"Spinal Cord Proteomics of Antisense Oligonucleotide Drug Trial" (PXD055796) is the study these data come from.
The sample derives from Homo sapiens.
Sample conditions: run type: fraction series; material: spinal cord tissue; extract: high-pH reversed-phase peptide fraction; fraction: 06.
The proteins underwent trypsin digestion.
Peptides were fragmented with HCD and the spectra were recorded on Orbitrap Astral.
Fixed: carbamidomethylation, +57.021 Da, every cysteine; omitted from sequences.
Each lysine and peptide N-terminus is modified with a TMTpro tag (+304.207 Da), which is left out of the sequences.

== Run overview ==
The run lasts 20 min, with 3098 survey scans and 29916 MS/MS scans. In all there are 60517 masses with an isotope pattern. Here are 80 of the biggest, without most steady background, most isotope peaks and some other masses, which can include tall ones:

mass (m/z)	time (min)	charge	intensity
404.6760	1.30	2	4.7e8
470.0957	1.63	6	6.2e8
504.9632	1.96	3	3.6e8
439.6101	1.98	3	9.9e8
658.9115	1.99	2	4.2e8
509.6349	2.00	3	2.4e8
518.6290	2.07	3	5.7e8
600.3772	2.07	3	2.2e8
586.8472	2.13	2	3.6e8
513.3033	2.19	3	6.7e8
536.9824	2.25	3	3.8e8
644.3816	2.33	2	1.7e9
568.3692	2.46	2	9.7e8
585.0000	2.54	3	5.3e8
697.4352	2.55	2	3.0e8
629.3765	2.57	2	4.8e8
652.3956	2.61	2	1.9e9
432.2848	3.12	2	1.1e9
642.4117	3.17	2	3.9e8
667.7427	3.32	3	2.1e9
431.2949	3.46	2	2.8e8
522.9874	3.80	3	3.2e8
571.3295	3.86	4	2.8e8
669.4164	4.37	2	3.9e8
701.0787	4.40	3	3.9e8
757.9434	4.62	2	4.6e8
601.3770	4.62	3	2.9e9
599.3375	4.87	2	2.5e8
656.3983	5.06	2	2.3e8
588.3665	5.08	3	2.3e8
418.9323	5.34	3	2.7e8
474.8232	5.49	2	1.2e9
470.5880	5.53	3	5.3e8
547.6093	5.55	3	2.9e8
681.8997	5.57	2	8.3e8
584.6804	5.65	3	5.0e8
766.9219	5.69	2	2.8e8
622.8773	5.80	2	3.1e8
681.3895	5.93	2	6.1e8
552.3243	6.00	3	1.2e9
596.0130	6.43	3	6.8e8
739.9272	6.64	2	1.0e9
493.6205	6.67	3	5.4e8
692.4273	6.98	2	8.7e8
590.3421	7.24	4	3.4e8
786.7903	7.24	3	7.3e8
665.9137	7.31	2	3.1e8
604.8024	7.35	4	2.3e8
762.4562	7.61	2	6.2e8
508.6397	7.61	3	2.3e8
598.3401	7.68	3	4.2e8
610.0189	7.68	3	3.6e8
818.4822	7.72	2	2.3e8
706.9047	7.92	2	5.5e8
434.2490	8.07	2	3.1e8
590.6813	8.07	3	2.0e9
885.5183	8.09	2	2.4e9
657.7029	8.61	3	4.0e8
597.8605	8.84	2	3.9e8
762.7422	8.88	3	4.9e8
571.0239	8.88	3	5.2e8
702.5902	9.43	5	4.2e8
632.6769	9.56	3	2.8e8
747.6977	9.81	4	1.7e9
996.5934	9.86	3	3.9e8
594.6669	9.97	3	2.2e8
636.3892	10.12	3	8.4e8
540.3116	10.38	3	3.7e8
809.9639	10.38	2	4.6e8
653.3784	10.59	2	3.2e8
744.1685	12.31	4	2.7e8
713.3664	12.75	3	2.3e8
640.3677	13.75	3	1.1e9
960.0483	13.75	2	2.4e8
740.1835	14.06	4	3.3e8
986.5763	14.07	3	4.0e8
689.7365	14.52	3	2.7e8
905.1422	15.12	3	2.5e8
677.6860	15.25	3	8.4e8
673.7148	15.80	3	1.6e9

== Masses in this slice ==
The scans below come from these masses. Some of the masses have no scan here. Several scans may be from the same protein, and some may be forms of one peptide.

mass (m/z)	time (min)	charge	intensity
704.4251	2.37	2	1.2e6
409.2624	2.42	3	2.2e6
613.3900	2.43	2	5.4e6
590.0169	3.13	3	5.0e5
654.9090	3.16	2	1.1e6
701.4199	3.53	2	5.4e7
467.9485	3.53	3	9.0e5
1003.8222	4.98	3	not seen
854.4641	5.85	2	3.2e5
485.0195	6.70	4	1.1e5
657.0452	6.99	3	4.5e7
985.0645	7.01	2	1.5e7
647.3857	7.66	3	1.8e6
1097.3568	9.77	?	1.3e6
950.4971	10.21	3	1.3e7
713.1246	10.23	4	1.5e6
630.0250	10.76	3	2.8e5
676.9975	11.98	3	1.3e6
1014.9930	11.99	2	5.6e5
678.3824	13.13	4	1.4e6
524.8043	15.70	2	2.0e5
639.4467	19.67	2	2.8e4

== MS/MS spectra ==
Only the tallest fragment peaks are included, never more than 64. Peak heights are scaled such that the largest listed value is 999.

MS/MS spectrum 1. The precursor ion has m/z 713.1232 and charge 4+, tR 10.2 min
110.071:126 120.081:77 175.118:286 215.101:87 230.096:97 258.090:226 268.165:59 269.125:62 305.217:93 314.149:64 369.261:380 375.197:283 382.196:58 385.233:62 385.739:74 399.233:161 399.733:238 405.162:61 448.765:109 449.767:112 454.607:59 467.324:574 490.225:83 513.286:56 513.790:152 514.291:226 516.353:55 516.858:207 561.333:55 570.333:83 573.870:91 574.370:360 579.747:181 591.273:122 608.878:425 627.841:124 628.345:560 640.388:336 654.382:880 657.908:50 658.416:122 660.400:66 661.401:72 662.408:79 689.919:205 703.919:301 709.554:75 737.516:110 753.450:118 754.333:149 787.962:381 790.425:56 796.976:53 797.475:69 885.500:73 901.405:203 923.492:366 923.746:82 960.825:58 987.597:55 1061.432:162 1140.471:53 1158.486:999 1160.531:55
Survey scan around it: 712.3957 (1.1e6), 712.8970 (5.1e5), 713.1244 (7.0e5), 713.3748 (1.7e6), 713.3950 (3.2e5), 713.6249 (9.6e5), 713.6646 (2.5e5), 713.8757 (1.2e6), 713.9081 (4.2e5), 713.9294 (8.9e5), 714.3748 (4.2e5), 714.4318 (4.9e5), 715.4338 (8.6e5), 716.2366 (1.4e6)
Suggested sequence: KPVVDCVVSVPCFYTDAER
Confidence in the match: 0.99
Competing matches: none
Explained peaks:
110.071 126 unassigned
120.081 77 Imm-F
175.118 286 y1
215.101 87 VD internal
230.096 97 PC-CO internal
258.090 226 PC internal
268.165 59 unassigned
269.125 62 unassigned
305.217 93 intact tag
314.149 64 unassigned
369.261 380 b1^2+
375.197 283 y3
382.196 58 unassigned
385.233 62 unassigned
385.739 74 unassigned
399.233 161 unassigned
399.733 238 unassigned
405.162 61 PCF internal
448.765 109 unassigned
449.767 112 unassigned
454.607 59 unassigned
467.324 574 b3^2+
490.225 83 y4
513.286 56 unassigned
513.790 152 unassigned
514.291 226 unassigned
516.353 55 unassigned
516.858 207 b4^2+
561.333 55 unassigned
570.333 83 unassigned
573.870 91 unassigned
574.370 360 b5^2+
579.747 181 y9^2+
591.273 122 y5
608.878 425 unassigned
627.841 124 unassigned
628.345 560 unassigned
640.388 336 unassigned
654.382 880 b6^2+
657.908 50 unassigned
658.416 122 unassigned
660.400 66 unassigned
661.401 72 unassigned
662.408 79 unassigned
689.919 205 unassigned
703.919 301 b7^2+
709.554 75 unassigned
737.516 110 b1
753.450 118 b8^2+
754.333 149 y6
787.962 381 b9-H2O^2+
790.425 56 unassigned
796.976 53 b9^2+
797.475 69 b9^2+ isotope
885.500 73 unassigned
901.405 203 y7
923.492 366 unassigned
923.746 82 unassigned
960.825 58 unassigned
987.597 55 unassigned
1061.432 162 y8
1140.471 53 y9-H2O
1158.486 999 y9
1160.531 55 unassigned

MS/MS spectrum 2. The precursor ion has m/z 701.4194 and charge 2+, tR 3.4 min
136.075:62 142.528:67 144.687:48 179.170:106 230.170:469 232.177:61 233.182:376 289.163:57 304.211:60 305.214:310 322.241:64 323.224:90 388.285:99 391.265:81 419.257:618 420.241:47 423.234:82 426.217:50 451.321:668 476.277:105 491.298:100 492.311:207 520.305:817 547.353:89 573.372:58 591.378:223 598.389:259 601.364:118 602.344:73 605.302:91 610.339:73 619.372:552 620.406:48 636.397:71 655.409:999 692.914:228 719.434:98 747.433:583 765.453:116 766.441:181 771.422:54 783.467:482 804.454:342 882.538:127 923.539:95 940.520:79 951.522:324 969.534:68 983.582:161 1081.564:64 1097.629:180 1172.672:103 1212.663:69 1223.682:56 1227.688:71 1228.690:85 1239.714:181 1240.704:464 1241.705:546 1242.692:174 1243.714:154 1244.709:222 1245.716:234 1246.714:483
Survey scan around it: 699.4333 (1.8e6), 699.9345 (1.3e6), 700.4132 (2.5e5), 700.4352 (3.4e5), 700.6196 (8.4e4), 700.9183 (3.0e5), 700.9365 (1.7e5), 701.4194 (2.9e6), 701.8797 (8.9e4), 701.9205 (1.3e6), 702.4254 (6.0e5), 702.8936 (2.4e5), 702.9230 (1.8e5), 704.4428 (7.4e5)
Suggested sequence: NTVQGFK
Confidence in the match: 0.99
Competing matches: none
Explained peaks:
136.075 62 unassigned
142.528 67 unassigned
144.687 48 unassigned
179.170 106 unassigned
230.170 469 unassigned
232.177 61 unassigned
233.182 376 unassigned
289.163 57 unassigned
304.211 60 unassigned
305.214 310 intact tag
322.241 64 unassigned
323.224 90 unassigned
388.285 99 unassigned
391.265 81 a1
419.257 618 b1
420.241 47 unassigned
423.234 82 unassigned
426.217 50 unassigned
451.321 668 y1
476.277 105 unassigned
491.298 100 unassigned
492.311 207 a2
520.305 817 b2
547.353 89 unassigned
573.372 58 unassigned
591.378 223 a3
598.389 259 y2
601.364 118 b3-H2O
602.344 73 b3-NH3
605.302 91 unassigned
610.339 73 unassigned
619.372 552 b3
620.406 48 unassigned
636.397 71 unassigned
655.409 999 y3
692.914 228 parent-NH3^2+
719.434 98 a4
747.433 583 b4
765.453 116 y4-H2O
766.441 181 y4-NH3
771.422 54 unassigned
783.467 482 y4
804.454 342 b5
882.538 127 y5
923.539 95 unassigned
940.520 79 unassigned
951.522 324 b6
969.534 68 unassigned
983.582 161 y6
1081.564 64 unassigned
1097.629 180 unassigned
1172.672 103 unassigned
1212.663 69 unassigned
1223.682 56 unassigned
1227.688 71 unassigned
1228.690 85 unassigned
1239.714 181 unassigned
1240.704 464 unassigned
1241.705 546 unassigned
1242.692 174 unassigned
1243.714 154 unassigned
1244.709 222 unassigned
1245.716 234 unassigned
1246.714 483 unassigned

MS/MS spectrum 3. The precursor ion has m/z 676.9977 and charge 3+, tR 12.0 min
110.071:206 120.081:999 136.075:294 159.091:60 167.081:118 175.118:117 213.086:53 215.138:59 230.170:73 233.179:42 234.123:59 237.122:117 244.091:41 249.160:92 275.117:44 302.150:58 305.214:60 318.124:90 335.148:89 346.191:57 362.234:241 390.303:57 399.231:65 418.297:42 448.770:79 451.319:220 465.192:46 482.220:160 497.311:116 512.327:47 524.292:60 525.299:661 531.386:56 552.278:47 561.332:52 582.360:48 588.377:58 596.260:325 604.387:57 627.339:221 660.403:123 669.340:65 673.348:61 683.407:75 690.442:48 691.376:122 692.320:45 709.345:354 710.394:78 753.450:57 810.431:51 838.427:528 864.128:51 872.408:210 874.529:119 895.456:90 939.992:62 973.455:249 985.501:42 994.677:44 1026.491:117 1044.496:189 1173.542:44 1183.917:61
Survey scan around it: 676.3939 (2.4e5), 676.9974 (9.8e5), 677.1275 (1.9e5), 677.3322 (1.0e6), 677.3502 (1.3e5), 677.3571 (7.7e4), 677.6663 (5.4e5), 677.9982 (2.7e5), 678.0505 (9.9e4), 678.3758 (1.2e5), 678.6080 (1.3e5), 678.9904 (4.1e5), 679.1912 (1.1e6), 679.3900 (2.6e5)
Suggested sequence: GYPSEFATYLNFCR
Confidence in the match: 0.99
Competing matches: none
Explained peaks:
110.071 206 unassigned
120.081 999 Imm-F
136.075 294 Imm-Y
159.091 60 unassigned
167.081 118 unassigned
175.118 117 y1
213.086 53 unassigned
215.138 59 unassigned
230.170 73 unassigned
233.179 42 unassigned
234.123 59 unassigned
237.122 117 unassigned
244.091 41 unassigned
249.160 92 unassigned
275.117 44 unassigned
302.150 58 unassigned
305.214 60 intact tag
318.124 90 y2-NH3
335.148 89 y2
346.191 57 unassigned
362.234 241 b1
390.303 57 unassigned
399.231 65 unassigned
418.297 42 unassigned
448.770 79 unassigned
451.319 220 unassigned
465.192 46 y3-NH3
482.220 160 y3
497.311 116 a2
512.327 47 unassigned
524.292 60 unassigned
525.299 661 b2
531.386 56 unassigned
552.278 47 unassigned
561.332 52 unassigned
582.360 48 unassigned
588.377 58 unassigned
596.260 325 y4
604.387 57 unassigned
627.339 221 unassigned
660.403 123 unassigned
669.340 65 unassigned
673.348 61 unassigned
683.407 75 unassigned
690.442 48 unassigned
691.376 122 b4-H2O
692.320 45 y5-NH3
709.345 354 y5
710.394 78 unassigned
753.450 57 unassigned
810.431 51 a5
838.427 528 b5
864.128 51 unassigned
872.408 210 y6
874.529 119 unassigned
895.456 90 unassigned
939.992 62 unassigned
973.455 249 y7
985.501 42 b6
994.677 44 unassigned
1026.491 117 y8-H2O
1044.496 189 y8
1173.542 44 y9-H2O
1183.917 61 unassigned

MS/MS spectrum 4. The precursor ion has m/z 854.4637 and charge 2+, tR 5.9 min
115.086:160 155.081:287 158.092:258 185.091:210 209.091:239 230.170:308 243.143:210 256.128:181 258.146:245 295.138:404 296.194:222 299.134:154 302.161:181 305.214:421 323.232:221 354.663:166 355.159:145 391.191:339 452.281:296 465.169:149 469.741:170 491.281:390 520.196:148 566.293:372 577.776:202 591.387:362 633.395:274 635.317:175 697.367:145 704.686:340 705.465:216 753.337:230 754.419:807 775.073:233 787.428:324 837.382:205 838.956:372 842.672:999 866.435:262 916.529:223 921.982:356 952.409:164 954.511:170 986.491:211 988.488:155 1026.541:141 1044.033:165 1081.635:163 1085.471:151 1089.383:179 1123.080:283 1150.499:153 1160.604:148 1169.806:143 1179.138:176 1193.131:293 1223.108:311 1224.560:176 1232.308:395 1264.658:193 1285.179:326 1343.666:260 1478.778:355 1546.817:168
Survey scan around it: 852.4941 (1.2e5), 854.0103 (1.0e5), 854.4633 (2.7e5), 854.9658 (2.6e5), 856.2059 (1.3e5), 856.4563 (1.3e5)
Suggested sequence: FGMNVTSSEK
Confidence in the match: 0.60
Competing matches: another sequence or form 0.40
Explained peaks:
115.086 160 unassigned
155.081 287 unassigned
158.092 258 unassigned
185.091 210 unassigned
209.091 239 unassigned
230.170 308 unassigned
243.143 210 unassigned
256.128 181 unassigned
258.146 245 unassigned
295.138 404 unassigned
296.194 222 unassigned
299.134 154 unassigned
302.161 181 unassigned
305.214 421 intact tag
323.232 221 unassigned
354.663 166 unassigned
355.159 145 unassigned
391.191 339 unassigned
452.281 296 b1
465.169 149 unassigned
469.741 170 unassigned
491.281 390 unassigned
520.196 148 unassigned
566.293 372 unassigned
577.776 202 unassigned
591.387 362 unassigned
633.395 274 unassigned
635.317 175 unassigned
697.367 145 unassigned
704.686 340 unassigned
705.465 216 unassigned
753.337 230 unassigned
754.419 807 y4
775.073 233 unassigned
787.428 324 unassigned
837.382 205 unassigned
838.956 372 unassigned
842.672 999 unassigned
866.435 262 unassigned
916.529 223 unassigned
921.982 356 unassigned
952.409 164 unassigned
954.511 170 b6
986.491 211 unassigned
988.488 155 unassigned
1026.541 141 unassigned
1044.033 165 unassigned
1081.635 163 unassigned
1085.471 151 unassigned
1089.383 179 unassigned
1123.080 283 unassigned
1150.499 153 unassigned
1160.604 148 unassigned
1169.806 143 unassigned
1179.138 176 unassigned
1193.131 293 unassigned
1223.108 311 unassigned
1224.560 176 unassigned
1232.308 395 unassigned
1264.658 193 unassigned
1285.179 326 unassigned
1343.666 260 unassigned
1478.778 355 unassigned
1546.817 168 unassigned

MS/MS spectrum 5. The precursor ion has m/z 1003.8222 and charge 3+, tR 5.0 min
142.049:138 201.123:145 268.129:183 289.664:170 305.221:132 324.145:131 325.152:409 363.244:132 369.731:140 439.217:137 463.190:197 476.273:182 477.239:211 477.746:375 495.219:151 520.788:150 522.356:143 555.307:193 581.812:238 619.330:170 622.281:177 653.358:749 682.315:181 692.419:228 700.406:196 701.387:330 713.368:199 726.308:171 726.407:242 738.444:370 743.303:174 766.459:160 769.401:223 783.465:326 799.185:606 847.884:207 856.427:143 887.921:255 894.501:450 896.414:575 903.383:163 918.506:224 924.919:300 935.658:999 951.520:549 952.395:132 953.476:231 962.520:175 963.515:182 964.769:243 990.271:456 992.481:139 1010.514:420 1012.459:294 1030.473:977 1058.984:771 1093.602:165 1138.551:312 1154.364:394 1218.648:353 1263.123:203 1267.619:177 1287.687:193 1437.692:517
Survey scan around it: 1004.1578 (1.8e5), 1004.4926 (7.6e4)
Suggested sequence: GFSGLQGPP(+15.99)GPP(+15.99)GSP(+15.99)GEQGPSGASGPAGPR
Confidence in the match: 0.35
Competing matches: another sequence or form 0.65
Explained peaks:
142.049 138 unassigned
201.123 145 unassigned
268.129 183 GPP(+15.99) internal
289.664 170 unassigned
305.221 132 unassigned
324.145 131 unassigned
325.152 409 GPP(+15.99)G internal
363.244 132 unassigned
369.731 140 unassigned
439.217 137 unassigned
463.190 197 unassigned
476.273 182 unassigned
477.239 211 y11^2+
477.746 375 unassigned
495.219 151 unassigned
520.788 150 unassigned
522.356 143 unassigned
555.307 193 unassigned
581.812 238 unassigned
619.330 170 unassigned
622.281 177 unassigned
653.358 749 b4
682.315 181 unassigned
692.419 228 unassigned
700.406 196 unassigned
701.387 330 unassigned
713.368 199 unassigned
726.308 171 unassigned
726.407 242 unassigned
738.444 370 unassigned
743.303 174 unassigned
766.459 160 unassigned
769.401 223 y9
783.465 326 unassigned
799.185 606 unassigned
847.884 207 y19^2+
856.427 143 y10
887.921 255 y20-NH3^2+
894.501 450 b6
896.414 575 y20^2+
903.383 163 unassigned
918.506 224 unassigned
924.919 300 y21^2+
935.658 999 unassigned
951.520 549 b7
952.395 132 unassigned
953.476 231 y11
962.520 175 unassigned
963.515 182 unassigned
964.769 243 unassigned
990.271 456 unassigned
992.481 139 y12-H2O
1010.514 420 y12
1012.459 294 unassigned
1030.473 977 unassigned
1058.984 771 unassigned
1093.602 165 unassigned
1138.551 312 y13
1154.364 394 unassigned
1218.648 353 b10
1263.123 203 unassigned
1267.619 177 y14
1287.687 193 unassigned
1437.692 517 y16

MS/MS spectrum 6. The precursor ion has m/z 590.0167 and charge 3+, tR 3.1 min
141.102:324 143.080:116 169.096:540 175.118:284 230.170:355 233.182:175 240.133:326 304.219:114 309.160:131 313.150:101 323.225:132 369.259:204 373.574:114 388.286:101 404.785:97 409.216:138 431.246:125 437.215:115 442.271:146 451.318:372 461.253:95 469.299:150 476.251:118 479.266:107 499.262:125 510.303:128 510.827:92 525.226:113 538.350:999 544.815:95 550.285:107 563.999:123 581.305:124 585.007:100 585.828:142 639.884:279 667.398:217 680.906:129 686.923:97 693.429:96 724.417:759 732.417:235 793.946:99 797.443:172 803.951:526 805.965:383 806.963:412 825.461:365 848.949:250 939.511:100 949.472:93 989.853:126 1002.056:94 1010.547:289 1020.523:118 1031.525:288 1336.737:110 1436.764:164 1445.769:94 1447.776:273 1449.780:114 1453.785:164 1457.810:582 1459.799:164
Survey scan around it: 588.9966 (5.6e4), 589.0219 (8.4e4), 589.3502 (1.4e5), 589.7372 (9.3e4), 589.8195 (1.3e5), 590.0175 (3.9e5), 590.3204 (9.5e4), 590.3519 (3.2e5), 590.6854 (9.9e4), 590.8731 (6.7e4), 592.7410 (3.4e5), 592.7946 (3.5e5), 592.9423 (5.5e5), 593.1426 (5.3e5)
Suggested sequence: KAENQVLAMR
Confidence in the match: 0.60
Competing matches: another sequence or form 0.40
Explained peaks:
141.102 324 unassigned
143.080 116 unassigned
169.096 540 unassigned
175.118 284 y1
230.170 355 unassigned
233.182 175 unassigned
240.133 326 unassigned
304.219 114 unassigned
309.160 131 unassigned
313.150 101 unassigned
323.225 132 unassigned
369.259 204 b1^2+
373.574 114 unassigned
388.286 101 unassigned
404.785 97 unassigned
409.216 138 unassigned
431.246 125 unassigned
437.215 115 unassigned
442.271 146 unassigned
451.318 372 unassigned
461.253 95 unassigned
469.299 150 b3^2+
476.251 118 unassigned
479.266 107 unassigned
499.262 125 unassigned
510.303 128 unassigned
510.827 92 unassigned
525.226 113 unassigned
538.350 999 unassigned
544.815 95 unassigned
550.285 107 unassigned
563.999 123 unassigned
581.305 124 unassigned
585.007 100 unassigned
585.828 142 unassigned
639.884 279 b6^2+
667.398 217 unassigned
680.906 129 unassigned
686.923 97 unassigned
693.429 96 unassigned
724.417 759 unassigned
732.417 235 unassigned
793.946 99 unassigned
797.443 172 unassigned
803.951 526 unassigned
805.965 383 unassigned
806.963 412 unassigned
825.461 365 unassigned
848.949 250 unassigned
939.511 100 unassigned
949.472 93 unassigned
989.853 126 unassigned
1002.056 94 unassigned
1010.547 289 unassigned
1020.523 118 unassigned
1031.525 288 y9
1336.737 110 unassigned
1436.764 164 unassigned
1445.769 94 unassigned
1447.776 273 unassigned
1449.780 114 unassigned
1453.785 164 unassigned
1457.810 582 unassigned
1459.799 164 unassigned

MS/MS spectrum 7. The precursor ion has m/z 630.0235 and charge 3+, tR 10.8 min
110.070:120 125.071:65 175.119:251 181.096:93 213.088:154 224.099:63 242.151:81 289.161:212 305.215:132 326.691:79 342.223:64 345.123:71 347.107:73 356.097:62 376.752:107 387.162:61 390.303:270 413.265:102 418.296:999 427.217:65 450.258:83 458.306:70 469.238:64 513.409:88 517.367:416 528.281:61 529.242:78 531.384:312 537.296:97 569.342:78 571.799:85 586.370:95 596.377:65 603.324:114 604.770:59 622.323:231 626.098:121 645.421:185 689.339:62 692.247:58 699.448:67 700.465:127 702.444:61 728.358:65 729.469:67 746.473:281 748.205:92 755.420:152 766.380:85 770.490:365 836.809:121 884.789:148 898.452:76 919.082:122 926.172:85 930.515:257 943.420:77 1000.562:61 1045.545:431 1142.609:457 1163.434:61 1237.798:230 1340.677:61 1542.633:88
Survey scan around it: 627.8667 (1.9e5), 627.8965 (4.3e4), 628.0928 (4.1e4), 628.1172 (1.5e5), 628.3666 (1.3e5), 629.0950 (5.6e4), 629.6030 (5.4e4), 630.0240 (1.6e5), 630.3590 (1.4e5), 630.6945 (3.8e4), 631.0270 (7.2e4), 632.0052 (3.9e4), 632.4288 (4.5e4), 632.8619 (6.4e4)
Suggested sequence: ILNTPN(+0.98)CALQIVAR
Confidence in the match: 0.99
Competing matches: none
Explained peaks:
110.070 120 unassigned
125.071 65 unassigned
175.119 251 y1
181.096 93 unassigned
213.088 154 PN(+0.98) internal
224.099 63 unassigned
242.151 81 LQ internal
289.161 212 unassigned
305.215 132 intact tag
326.691 79 unassigned
342.223 64 unassigned
345.123 71 unassigned
347.107 73 unassigned
356.097 62 unassigned
376.752 107 unassigned
387.162 61 unassigned
390.303 270 a1
413.265 102 unassigned
418.296 999 b1
427.217 65 unassigned
450.258 83 unassigned
458.306 70 y4
469.238 64 unassigned
513.409 88 unassigned
517.367 416 unassigned
528.281 61 unassigned
529.242 78 unassigned
531.384 312 b2
537.296 97 unassigned
569.342 78 y5-NH3
571.799 85 y10^2+
586.370 95 y5
596.377 65 unassigned
603.324 114 unassigned
604.770 59 unassigned
622.323 231 y11^2+
626.098 121 unassigned
645.421 185 b3
689.339 62 unassigned
692.247 58 unassigned
699.448 67 y6
700.465 127 unassigned
702.444 61 unassigned
728.358 65 unassigned
729.469 67 unassigned
746.473 281 b4
748.205 92 unassigned
755.420 152 unassigned
766.380 85 unassigned
770.490 365 y7
836.809 121 unassigned
884.789 148 unassigned
898.452 76 unassigned
919.082 122 unassigned
926.172 85 unassigned
930.515 257 y8
943.420 77 unassigned
1000.562 61 unassigned
1045.545 431 y9
1142.609 457 y10
1163.434 61 unassigned
1237.798 230 unassigned
1340.677 61 y12-NH3
1542.633 88 unassigned

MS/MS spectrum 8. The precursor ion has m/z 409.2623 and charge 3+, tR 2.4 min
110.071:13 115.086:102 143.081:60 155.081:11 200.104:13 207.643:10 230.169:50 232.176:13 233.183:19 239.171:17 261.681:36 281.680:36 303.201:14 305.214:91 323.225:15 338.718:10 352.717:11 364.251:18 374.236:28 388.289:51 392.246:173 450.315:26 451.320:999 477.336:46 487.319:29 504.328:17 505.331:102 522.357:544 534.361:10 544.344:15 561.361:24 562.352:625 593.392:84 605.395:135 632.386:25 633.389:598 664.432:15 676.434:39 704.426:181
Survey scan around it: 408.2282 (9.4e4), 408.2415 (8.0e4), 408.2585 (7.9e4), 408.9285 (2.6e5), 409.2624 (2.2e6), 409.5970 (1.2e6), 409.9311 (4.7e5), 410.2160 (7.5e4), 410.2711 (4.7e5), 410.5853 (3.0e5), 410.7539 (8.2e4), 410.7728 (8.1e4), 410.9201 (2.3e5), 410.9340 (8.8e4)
Suggested sequence: SIGAAAK
Confidence in the match: 0.90
Competing matches: none
Explained peaks:
110.071 13 unassigned
115.086 102 AA-CO internal
143.081 60 AA internal
155.081 11 unassigned
200.104 13 GAA internal
207.643 10 unassigned
230.169 50 unassigned
232.176 13 unassigned
233.183 19 unassigned
239.171 17 unassigned
261.681 36 y2^2+
281.680 36 unassigned
303.201 14 unassigned
305.214 91 intact tag
323.225 15 unassigned
338.718 10 unassigned
352.717 11 y5-NH3^2+
364.251 18 a1
374.236 28 unassigned
388.289 51 unassigned
392.246 173 b1
450.315 26 unassigned
451.320 999 y1
477.336 46 a2
487.319 29 b2-H2O
504.328 17 unassigned
505.331 102 b2
522.357 544 y2
534.361 10 a3
544.344 15 b3-H2O
561.361 24 unassigned
562.352 625 b3
593.392 84 y3
605.395 135 a4
632.386 25 unassigned
633.389 598 b4
664.432 15 y4
676.434 39 a5
704.426 181 b5

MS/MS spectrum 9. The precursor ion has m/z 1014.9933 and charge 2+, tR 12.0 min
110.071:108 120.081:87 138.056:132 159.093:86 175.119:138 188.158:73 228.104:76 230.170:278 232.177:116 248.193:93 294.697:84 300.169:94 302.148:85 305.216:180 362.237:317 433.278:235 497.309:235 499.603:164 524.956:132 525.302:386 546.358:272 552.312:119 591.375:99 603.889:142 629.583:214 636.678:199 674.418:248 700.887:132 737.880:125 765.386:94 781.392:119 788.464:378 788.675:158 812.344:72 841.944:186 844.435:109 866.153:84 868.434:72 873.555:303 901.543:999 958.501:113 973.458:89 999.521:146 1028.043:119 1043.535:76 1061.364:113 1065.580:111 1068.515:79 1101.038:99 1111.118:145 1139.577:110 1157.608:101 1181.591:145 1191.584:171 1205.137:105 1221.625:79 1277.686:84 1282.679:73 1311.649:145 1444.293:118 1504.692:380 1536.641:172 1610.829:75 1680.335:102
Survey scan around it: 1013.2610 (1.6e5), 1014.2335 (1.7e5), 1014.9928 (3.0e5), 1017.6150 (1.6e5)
Same neutral mass as scan 3, in a different charge state and at about the same time. Recurring here: scan 3's b1, b2, y1 and y7.
Suggested sequence: GYPSEFATYLNFCR
Confidence in the match: 0.90
Competing matches: none
Explained peaks:
110.071 108 unassigned
120.081 87 Imm-F
138.056 132 unassigned
159.093 86 unassigned
175.119 138 y1
188.158 73 unassigned
228.104 76 unassigned
230.170 278 unassigned
232.177 116 unassigned
248.193 93 unassigned
294.697 84 unassigned
300.169 94 unassigned
302.148 85 unassigned
305.216 180 intact tag
362.237 317 b1
433.278 235 unassigned
497.309 235 a2
499.603 164 unassigned
524.956 132 unassigned
525.302 386 b2
546.358 272 unassigned
552.312 119 unassigned
591.375 99 unassigned
603.889 142 unassigned
629.583 214 unassigned
636.678 199 unassigned
674.418 248 unassigned
700.887 132 unassigned
737.880 125 unassigned
765.386 94 unassigned
781.392 119 unassigned
788.464 378 unassigned
788.675 158 unassigned
812.344 72 unassigned
841.944 186 unassigned
844.435 109 unassigned
866.153 84 unassigned
868.434 72 unassigned
873.555 303 unassigned
901.543 999 unassigned
958.501 113 unassigned
973.458 89 y7
999.521 146 unassigned
1028.043 119 unassigned
1043.535 76 unassigned
1061.364 113 unassigned
1065.580 111 unassigned
1068.515 79 unassigned
1101.038 99 unassigned
1111.118 145 unassigned
1139.577 110 b8-H2O
1157.608 101 unassigned
1181.591 145 unassigned
1191.584 171 unassigned
1205.137 105 unassigned
1221.625 79 unassigned
1277.686 84 unassigned
1282.679 73 unassigned
1311.649 145 unassigned
1444.293 118 unassigned
1504.692 380 y12
1536.641 172 unassigned
1610.829 75 unassigned
1680.335 102 unassigned

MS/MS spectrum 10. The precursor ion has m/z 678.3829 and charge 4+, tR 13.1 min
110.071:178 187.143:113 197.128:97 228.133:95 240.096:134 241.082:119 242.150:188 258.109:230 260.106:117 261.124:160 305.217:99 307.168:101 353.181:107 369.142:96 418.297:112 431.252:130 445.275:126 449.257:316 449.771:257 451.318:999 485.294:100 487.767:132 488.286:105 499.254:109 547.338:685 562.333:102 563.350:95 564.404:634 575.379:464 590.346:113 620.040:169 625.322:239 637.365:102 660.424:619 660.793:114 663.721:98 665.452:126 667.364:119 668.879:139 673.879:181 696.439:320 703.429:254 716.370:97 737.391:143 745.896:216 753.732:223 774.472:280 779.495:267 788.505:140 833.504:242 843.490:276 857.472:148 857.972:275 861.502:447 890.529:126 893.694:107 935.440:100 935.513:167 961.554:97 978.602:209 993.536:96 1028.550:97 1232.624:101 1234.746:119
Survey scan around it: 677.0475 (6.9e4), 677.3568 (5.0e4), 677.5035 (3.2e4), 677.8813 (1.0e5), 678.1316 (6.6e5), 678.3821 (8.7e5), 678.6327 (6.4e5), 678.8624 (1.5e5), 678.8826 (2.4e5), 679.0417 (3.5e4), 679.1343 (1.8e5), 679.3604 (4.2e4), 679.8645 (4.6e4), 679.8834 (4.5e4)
Suggested sequence: LELNSMQEQLIQAQNTLK picked at isotope +1
Confidence in the match: 0.99
Competing matches: none
Explained peaks:
110.071 178 unassigned
187.143 113 unassigned
197.128 97 unassigned
228.133 95 LN internal
240.096 134 QE-H2O internal
241.082 119 unassigned
242.150 188 QL internal
258.109 230 QE internal
260.106 117 MQ internal
261.124 160 unassigned
305.217 99 unassigned
307.168 101 unassigned
353.181 107 unassigned
369.142 96 unassigned
418.297 112 b1
431.252 130 unassigned
445.275 126 y5-H2O^2+
449.257 316 unassigned
449.771 257 unassigned
451.318 999 y1
485.294 100 unassigned
487.767 132 unassigned
488.286 105 unassigned
499.254 109 QEQL internal
547.338 685 b2
562.333 102 unassigned
563.350 95 unassigned
564.404 634 y2
575.379 464 unassigned
590.346 113 unassigned
620.040 169 unassigned
625.322 239 unassigned
637.365 102 unassigned
660.424 619 b3
660.793 114 unassigned
663.721 98 unassigned
665.452 126 y3
667.364 119 unassigned
668.879 139 unassigned
673.879 181 parent-NH3^4+
696.439 320 unassigned
703.429 254 unassigned
716.370 97 unassigned
737.391 143 unassigned
745.896 216 unassigned
753.732 223 unassigned
774.472 280 b4
779.495 267 y4
788.505 140 unassigned
833.504 242 a5
843.490 276 b5-H2O
857.472 148 unassigned
857.972 275 unassigned
861.502 447 b5
890.529 126 y5-NH3
893.694 107 unassigned
935.440 100 unassigned
935.513 167 unassigned
961.554 97 y6-NH3
978.602 209 y6
993.536 96 unassigned
1028.550 97 unassigned
1232.624 101 b8-NH3
1234.746 119 unassigned

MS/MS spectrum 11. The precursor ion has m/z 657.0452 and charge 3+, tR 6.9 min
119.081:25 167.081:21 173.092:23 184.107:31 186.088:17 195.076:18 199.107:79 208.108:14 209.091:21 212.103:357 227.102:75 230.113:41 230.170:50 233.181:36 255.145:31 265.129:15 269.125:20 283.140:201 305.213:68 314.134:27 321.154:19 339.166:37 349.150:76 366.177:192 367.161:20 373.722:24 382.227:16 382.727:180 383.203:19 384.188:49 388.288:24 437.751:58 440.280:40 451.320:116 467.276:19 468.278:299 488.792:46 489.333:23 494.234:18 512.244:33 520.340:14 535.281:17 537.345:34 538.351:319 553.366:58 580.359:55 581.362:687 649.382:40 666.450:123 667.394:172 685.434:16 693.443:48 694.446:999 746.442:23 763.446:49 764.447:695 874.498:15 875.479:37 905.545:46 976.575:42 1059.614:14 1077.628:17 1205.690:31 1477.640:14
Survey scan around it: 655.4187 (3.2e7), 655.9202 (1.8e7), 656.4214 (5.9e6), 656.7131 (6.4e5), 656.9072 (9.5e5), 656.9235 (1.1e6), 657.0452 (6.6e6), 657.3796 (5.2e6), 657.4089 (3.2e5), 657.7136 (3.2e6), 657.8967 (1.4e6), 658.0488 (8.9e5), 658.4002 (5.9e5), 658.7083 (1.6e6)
Suggested sequence: YLIPNATQPESK
Confidence in the match: 0.99
Competing matches: none
Explained peaks:
119.081 25 unassigned
167.081 21 unassigned
173.092 23 AT internal
184.107 31 PN-CO internal
186.088 17 NA internal
195.076 18 unassigned
199.107 79 PE-CO internal
208.108 14 unassigned
209.091 21 PE-H2O internal
212.103 357 PN internal
227.102 75 PE internal
230.113 41 TQ internal
230.170 50 unassigned
233.181 36 unassigned
255.145 31 unassigned
265.129 15 unassigned
269.125 20 unassigned
283.140 201 PNA internal
305.213 68 intact tag
314.134 27 PES internal
321.154 19 unassigned
339.166 37 unassigned
349.150 76 unassigned
366.177 192 unassigned
367.161 20 unassigned
373.722 24 y4-H2O^2+
382.227 16 unassigned
382.727 180 y4^2+
383.203 19 unassigned
384.188 49 PNAT internal
388.288 24 unassigned
437.751 58 y5-H2O^2+
440.280 40 a1
451.320 116 y1
467.276 19 unassigned
468.278 299 b1
488.792 46 unassigned
489.333 23 unassigned
494.234 18 unassigned
512.244 33 PNATQ internal
520.340 14 y2-H2O
535.281 17 unassigned
537.345 34 unassigned
538.351 319 y2
553.366 58 a2
580.359 55 unassigned
581.362 687 b2
649.382 40 y3-H2O
666.450 123 a3
667.394 172 y3
685.434 16 unassigned
693.443 48 unassigned
694.446 999 b3
746.442 23 y4-H2O
763.446 49 unassigned
764.447 695 y4
874.498 15 y5-H2O
875.479 37 y5-NH3
905.545 46 b5
976.575 42 b6
1059.614 14 b7-H2O
1077.628 17 b7
1205.690 31 b8
1477.640 14 unassigned

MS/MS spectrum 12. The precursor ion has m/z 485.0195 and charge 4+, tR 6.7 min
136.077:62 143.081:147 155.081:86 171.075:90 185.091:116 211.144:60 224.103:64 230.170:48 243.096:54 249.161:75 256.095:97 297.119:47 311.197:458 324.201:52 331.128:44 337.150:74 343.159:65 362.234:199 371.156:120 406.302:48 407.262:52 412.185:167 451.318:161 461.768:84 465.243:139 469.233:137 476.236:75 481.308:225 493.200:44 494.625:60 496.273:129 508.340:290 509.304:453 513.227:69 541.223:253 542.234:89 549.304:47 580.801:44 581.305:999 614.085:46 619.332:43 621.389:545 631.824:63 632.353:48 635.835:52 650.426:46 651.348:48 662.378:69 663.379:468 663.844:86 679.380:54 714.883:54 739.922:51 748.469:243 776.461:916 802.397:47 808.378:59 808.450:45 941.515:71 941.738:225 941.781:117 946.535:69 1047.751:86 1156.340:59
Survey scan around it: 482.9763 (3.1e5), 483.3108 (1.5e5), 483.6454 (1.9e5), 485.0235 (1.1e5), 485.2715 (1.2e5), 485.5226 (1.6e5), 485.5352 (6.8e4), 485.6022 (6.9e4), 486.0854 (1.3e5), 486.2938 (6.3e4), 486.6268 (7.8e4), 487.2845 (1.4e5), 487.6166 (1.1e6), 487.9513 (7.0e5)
Suggested sequence: GFPGLP(+15.99)GPSGEP(+15.99)GK
Confidence in the match: 0.75
Competing matches: another sequence or form 0.25
Explained peaks:
136.077 62 unassigned
143.081 147 P(+15.99)G-CO internal
155.081 86 PG internal
171.075 90 P(+15.99)G internal
185.091 116 PS internal
211.144 60 unassigned
224.103 64 unassigned
230.170 48 unassigned
243.096 54 EP(+15.99) internal
249.161 75 unassigned
256.095 97 unassigned
297.119 47 unassigned
311.197 458 y3^2+
324.201 52 unassigned
331.128 44 unassigned
337.150 74 unassigned
343.159 65 unassigned
362.234 199 b1
371.156 120 PSGE internal
406.302 48 unassigned
407.262 52 unassigned
412.185 167 P(+15.99)GPSG internal
451.318 161 y1
461.768 84 unassigned
465.243 139 unassigned
469.233 137 unassigned
476.236 75 unassigned
481.308 225 a2
493.200 44 unassigned
494.625 60 unassigned
496.273 129 y7^2+
508.340 290 y2
509.304 453 b2
513.227 69 unassigned
541.223 253 P(+15.99)GPSGE internal
542.234 89 unassigned
549.304 47 unassigned
580.801 44 unassigned
581.305 999 y9^2+
614.085 46 unassigned
619.332 43 unassigned
621.389 545 y3
631.824 63 unassigned
632.353 48 unassigned
635.835 52 unassigned
650.426 46 unassigned
651.348 48 unassigned
662.378 69 unassigned
663.379 468 b4
663.844 86 unassigned
679.380 54 unassigned
714.883 54 y12^2+
739.922 51 unassigned
748.469 243 a5
776.461 916 b5
802.397 47 unassigned
808.378 59 unassigned
808.450 45 unassigned
941.515 71 unassigned
941.738 225 unassigned
941.781 117 unassigned
946.535 69 b7
1047.751 86 unassigned
1156.340 59 unassigned

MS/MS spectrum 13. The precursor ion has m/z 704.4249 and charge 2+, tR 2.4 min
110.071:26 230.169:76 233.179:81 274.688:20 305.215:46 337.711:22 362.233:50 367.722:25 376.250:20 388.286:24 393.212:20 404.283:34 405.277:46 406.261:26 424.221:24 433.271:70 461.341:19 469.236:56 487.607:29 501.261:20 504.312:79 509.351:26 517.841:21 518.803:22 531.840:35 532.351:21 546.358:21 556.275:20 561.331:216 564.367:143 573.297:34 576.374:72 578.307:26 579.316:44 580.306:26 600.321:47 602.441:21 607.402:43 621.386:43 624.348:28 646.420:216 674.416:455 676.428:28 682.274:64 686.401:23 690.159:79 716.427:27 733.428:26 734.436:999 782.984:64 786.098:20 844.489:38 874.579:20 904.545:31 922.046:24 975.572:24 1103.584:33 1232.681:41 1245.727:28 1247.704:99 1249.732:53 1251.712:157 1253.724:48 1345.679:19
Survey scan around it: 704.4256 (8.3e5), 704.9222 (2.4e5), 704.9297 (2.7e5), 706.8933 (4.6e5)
Suggested sequence: GAAGLP(+15.99)GP(+15.99)K
Confidence in the match: 0.90
Competing matches: none
Explained peaks:
110.071 26 unassigned
230.169 76 unassigned
233.179 81 unassigned
274.688 20 unassigned
305.215 46 intact tag
337.711 22 unassigned
362.233 50 b1
367.722 25 y4^2+
376.250 20 unassigned
388.286 24 unassigned
393.212 20 unassigned
404.283 34 unassigned
405.277 46 a2
406.261 26 unassigned
424.221 24 unassigned
433.271 70 b2
461.341 19 unassigned
469.236 56 unassigned
487.607 29 unassigned
501.261 20 unassigned
504.312 79 b3
509.351 26 unassigned
517.841 21 unassigned
518.803 22 unassigned
531.840 35 unassigned
532.351 21 unassigned
546.358 21 y2-H2O
556.275 20 unassigned
561.331 216 b4
564.367 143 y2
573.297 34 unassigned
576.374 72 unassigned
578.307 26 unassigned
579.316 44 unassigned
580.306 26 unassigned
600.321 47 unassigned
602.441 21 unassigned
607.402 43 unassigned
621.386 43 y3
624.348 28 unassigned
646.420 216 a5
674.416 455 b5
676.428 28 unassigned
682.274 64 unassigned
686.401 23 unassigned
690.159 79 unassigned
716.427 27 y4-H2O
733.428 26 unassigned
734.436 999 y4
782.984 64 unassigned
786.098 20 unassigned
844.489 38 b7
874.579 20 unassigned
904.545 31 y6
922.046 24 unassigned
975.572 24 y7
1103.584 33 unassigned
1232.681 41 unassigned
1245.727 28 unassigned
1247.704 99 unassigned
1249.732 53 unassigned
1251.712 157 unassigned
1253.724 48 unassigned
1345.679 19 unassigned

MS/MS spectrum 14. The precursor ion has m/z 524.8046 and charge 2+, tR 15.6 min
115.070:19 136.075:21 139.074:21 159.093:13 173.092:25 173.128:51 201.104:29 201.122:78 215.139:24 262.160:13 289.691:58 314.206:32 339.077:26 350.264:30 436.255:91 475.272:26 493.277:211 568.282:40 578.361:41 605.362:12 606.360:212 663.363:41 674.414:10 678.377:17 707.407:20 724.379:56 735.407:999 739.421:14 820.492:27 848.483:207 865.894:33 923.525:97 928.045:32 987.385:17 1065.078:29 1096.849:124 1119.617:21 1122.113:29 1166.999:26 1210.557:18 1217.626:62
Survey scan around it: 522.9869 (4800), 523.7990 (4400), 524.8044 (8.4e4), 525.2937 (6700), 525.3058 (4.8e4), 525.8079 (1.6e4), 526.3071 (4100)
Suggested sequence: unassigned

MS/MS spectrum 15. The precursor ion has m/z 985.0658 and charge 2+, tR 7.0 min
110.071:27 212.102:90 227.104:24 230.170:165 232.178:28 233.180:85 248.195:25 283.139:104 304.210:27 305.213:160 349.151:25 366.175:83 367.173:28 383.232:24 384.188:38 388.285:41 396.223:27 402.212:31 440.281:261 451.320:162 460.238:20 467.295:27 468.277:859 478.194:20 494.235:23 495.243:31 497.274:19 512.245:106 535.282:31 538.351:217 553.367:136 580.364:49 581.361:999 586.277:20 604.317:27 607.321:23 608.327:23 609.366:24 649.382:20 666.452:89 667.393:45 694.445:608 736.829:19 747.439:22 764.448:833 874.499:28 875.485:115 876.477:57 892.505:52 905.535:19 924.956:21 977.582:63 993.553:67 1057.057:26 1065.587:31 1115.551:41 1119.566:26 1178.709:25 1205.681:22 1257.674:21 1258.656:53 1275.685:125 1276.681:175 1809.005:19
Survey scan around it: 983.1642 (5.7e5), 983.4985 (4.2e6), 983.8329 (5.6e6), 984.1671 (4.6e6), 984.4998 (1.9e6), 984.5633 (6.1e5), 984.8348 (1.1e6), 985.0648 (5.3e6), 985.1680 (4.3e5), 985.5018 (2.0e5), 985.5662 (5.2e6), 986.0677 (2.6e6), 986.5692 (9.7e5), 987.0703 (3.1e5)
The same neutral mass as scan 11, in a different charge state and at about the same time. Recurring here: scan 11's b2, b3, b5, b8, y1, y2, y3 and y4.
Suggested sequence: YLIPNATQPESK
Confidence in the match: 0.99
Competing matches: none
Explained peaks:
110.071 27 unassigned
212.102 90 PN internal
227.104 24 PE internal
230.170 165 unassigned
232.178 28 unassigned
233.180 85 unassigned
248.195 25 unassigned
283.139 104 PNA internal
304.210 27 unassigned
305.213 160 intact tag
349.151 25 unassigned
366.175 83 unassigned
367.173 28 unassigned
383.232 24 unassigned
384.188 38 PNAT internal
388.285 41 unassigned
396.223 27 IPNA internal
402.212 31 unassigned
440.281 261 a1
451.320 162 y1
460.238 20 unassigned
467.295 27 unassigned
468.277 859 b1
478.194 20 unassigned
494.235 23 unassigned
495.243 31 unassigned
497.274 19 unassigned
512.245 106 PNATQ internal
535.282 31 unassigned
538.351 217 y2
553.367 136 a2
580.364 49 unassigned
581.361 999 b2
586.277 20 unassigned
604.317 27 unassigned
607.321 23 unassigned
608.327 23 unassigned
609.366 24 unassigned
649.382 20 y3-H2O
666.452 89 a3
667.393 45 y3
694.445 608 b3
736.829 19 unassigned
747.439 22 unassigned
764.448 833 y4
874.499 28 y5-H2O
875.485 115 y5-NH3
876.477 57 unassigned
892.505 52 y5
905.535 19 b5
924.956 21 unassigned
977.582 63 unassigned
993.553 67 y6
1057.057 26 unassigned
1065.587 31 unassigned
1115.551 41 unassigned
1119.566 26 unassigned
1178.709 25 unassigned
1205.681 22 b8
1257.674 21 y9-H2O
1258.656 53 y9-NH3
1275.685 125 y9
1276.681 175 y9 isotope
1809.005 19 unassigned

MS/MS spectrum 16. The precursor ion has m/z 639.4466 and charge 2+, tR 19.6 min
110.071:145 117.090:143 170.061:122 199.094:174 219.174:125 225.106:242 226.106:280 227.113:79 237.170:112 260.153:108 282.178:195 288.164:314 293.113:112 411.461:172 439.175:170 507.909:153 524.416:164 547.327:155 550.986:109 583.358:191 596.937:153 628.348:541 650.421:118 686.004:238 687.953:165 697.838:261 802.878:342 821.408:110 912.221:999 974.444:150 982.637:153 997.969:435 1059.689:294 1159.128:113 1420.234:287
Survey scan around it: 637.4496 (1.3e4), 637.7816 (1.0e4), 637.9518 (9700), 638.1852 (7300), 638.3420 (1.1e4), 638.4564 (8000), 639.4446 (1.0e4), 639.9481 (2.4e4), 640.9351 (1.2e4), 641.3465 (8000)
Suggested sequence: none found

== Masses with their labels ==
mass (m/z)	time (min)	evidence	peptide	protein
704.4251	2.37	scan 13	GAAGLP(+15.99)GP(+15.99)K	COL1A1
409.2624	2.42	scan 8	SIGAAAK	HSPA4
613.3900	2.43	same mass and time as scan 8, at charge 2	SIGAAAK	HSPA4
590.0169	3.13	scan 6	KAENQVLAMR (uncertain)	BCAP31, if the peptide is right
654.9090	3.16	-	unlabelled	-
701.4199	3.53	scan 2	NTVQGFK	HSPA4
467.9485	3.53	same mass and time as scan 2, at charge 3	NTVQGFK	HSPA4
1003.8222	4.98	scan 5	GFSGLQGPP(+15.99)GPP(+15.99)GSP(+15.99)GEQGPSGASGPAGPR (only a guess)	COL1A1, if the peptide is right
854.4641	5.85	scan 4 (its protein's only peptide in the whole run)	FGMNVTSSEK (uncertain)	MTMR14, if the peptide is right (rests on one peptide)
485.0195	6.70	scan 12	GFPGLP(+15.99)GPSGEP(+15.99)GK (uncertain)	COL1A1 (or a close relative), if the peptide is right
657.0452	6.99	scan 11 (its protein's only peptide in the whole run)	YLIPNATQPESK	YWHAB (rests on one peptide)
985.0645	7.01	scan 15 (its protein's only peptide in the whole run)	YLIPNATQPESK	YWHAB (rests on one peptide)
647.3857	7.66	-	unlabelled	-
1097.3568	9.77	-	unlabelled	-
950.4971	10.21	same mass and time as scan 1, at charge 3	KPVVDCVVSVPCFYTDAER	HSPA4
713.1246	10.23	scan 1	KPVVDCVVSVPCFYTDAER	HSPA4
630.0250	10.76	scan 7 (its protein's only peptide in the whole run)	ILNTPN(+0.98)CALQIVAR	CXCL12 (rests on one peptide)
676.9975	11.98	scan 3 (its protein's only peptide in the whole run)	GYPSEFATYLNFCR	CSNK1D (rests on one peptide)
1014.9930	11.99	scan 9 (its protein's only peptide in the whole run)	GYPSEFATYLNFCR	CSNK1D (rests on one peptide)
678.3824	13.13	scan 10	LELNSMQEQLIQAQNTLK picked at isotope +1	EEA1
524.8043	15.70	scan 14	unlabelled	-
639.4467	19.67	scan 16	unlabelled	-

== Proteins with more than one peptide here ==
- Scans 1, 2 and 8: 3 peptides of Heat shock 70 kDa protein 4 (HSPA4, P34932). These scans cover residues 47-53, 62-68 and 135-153 of its 840 residues.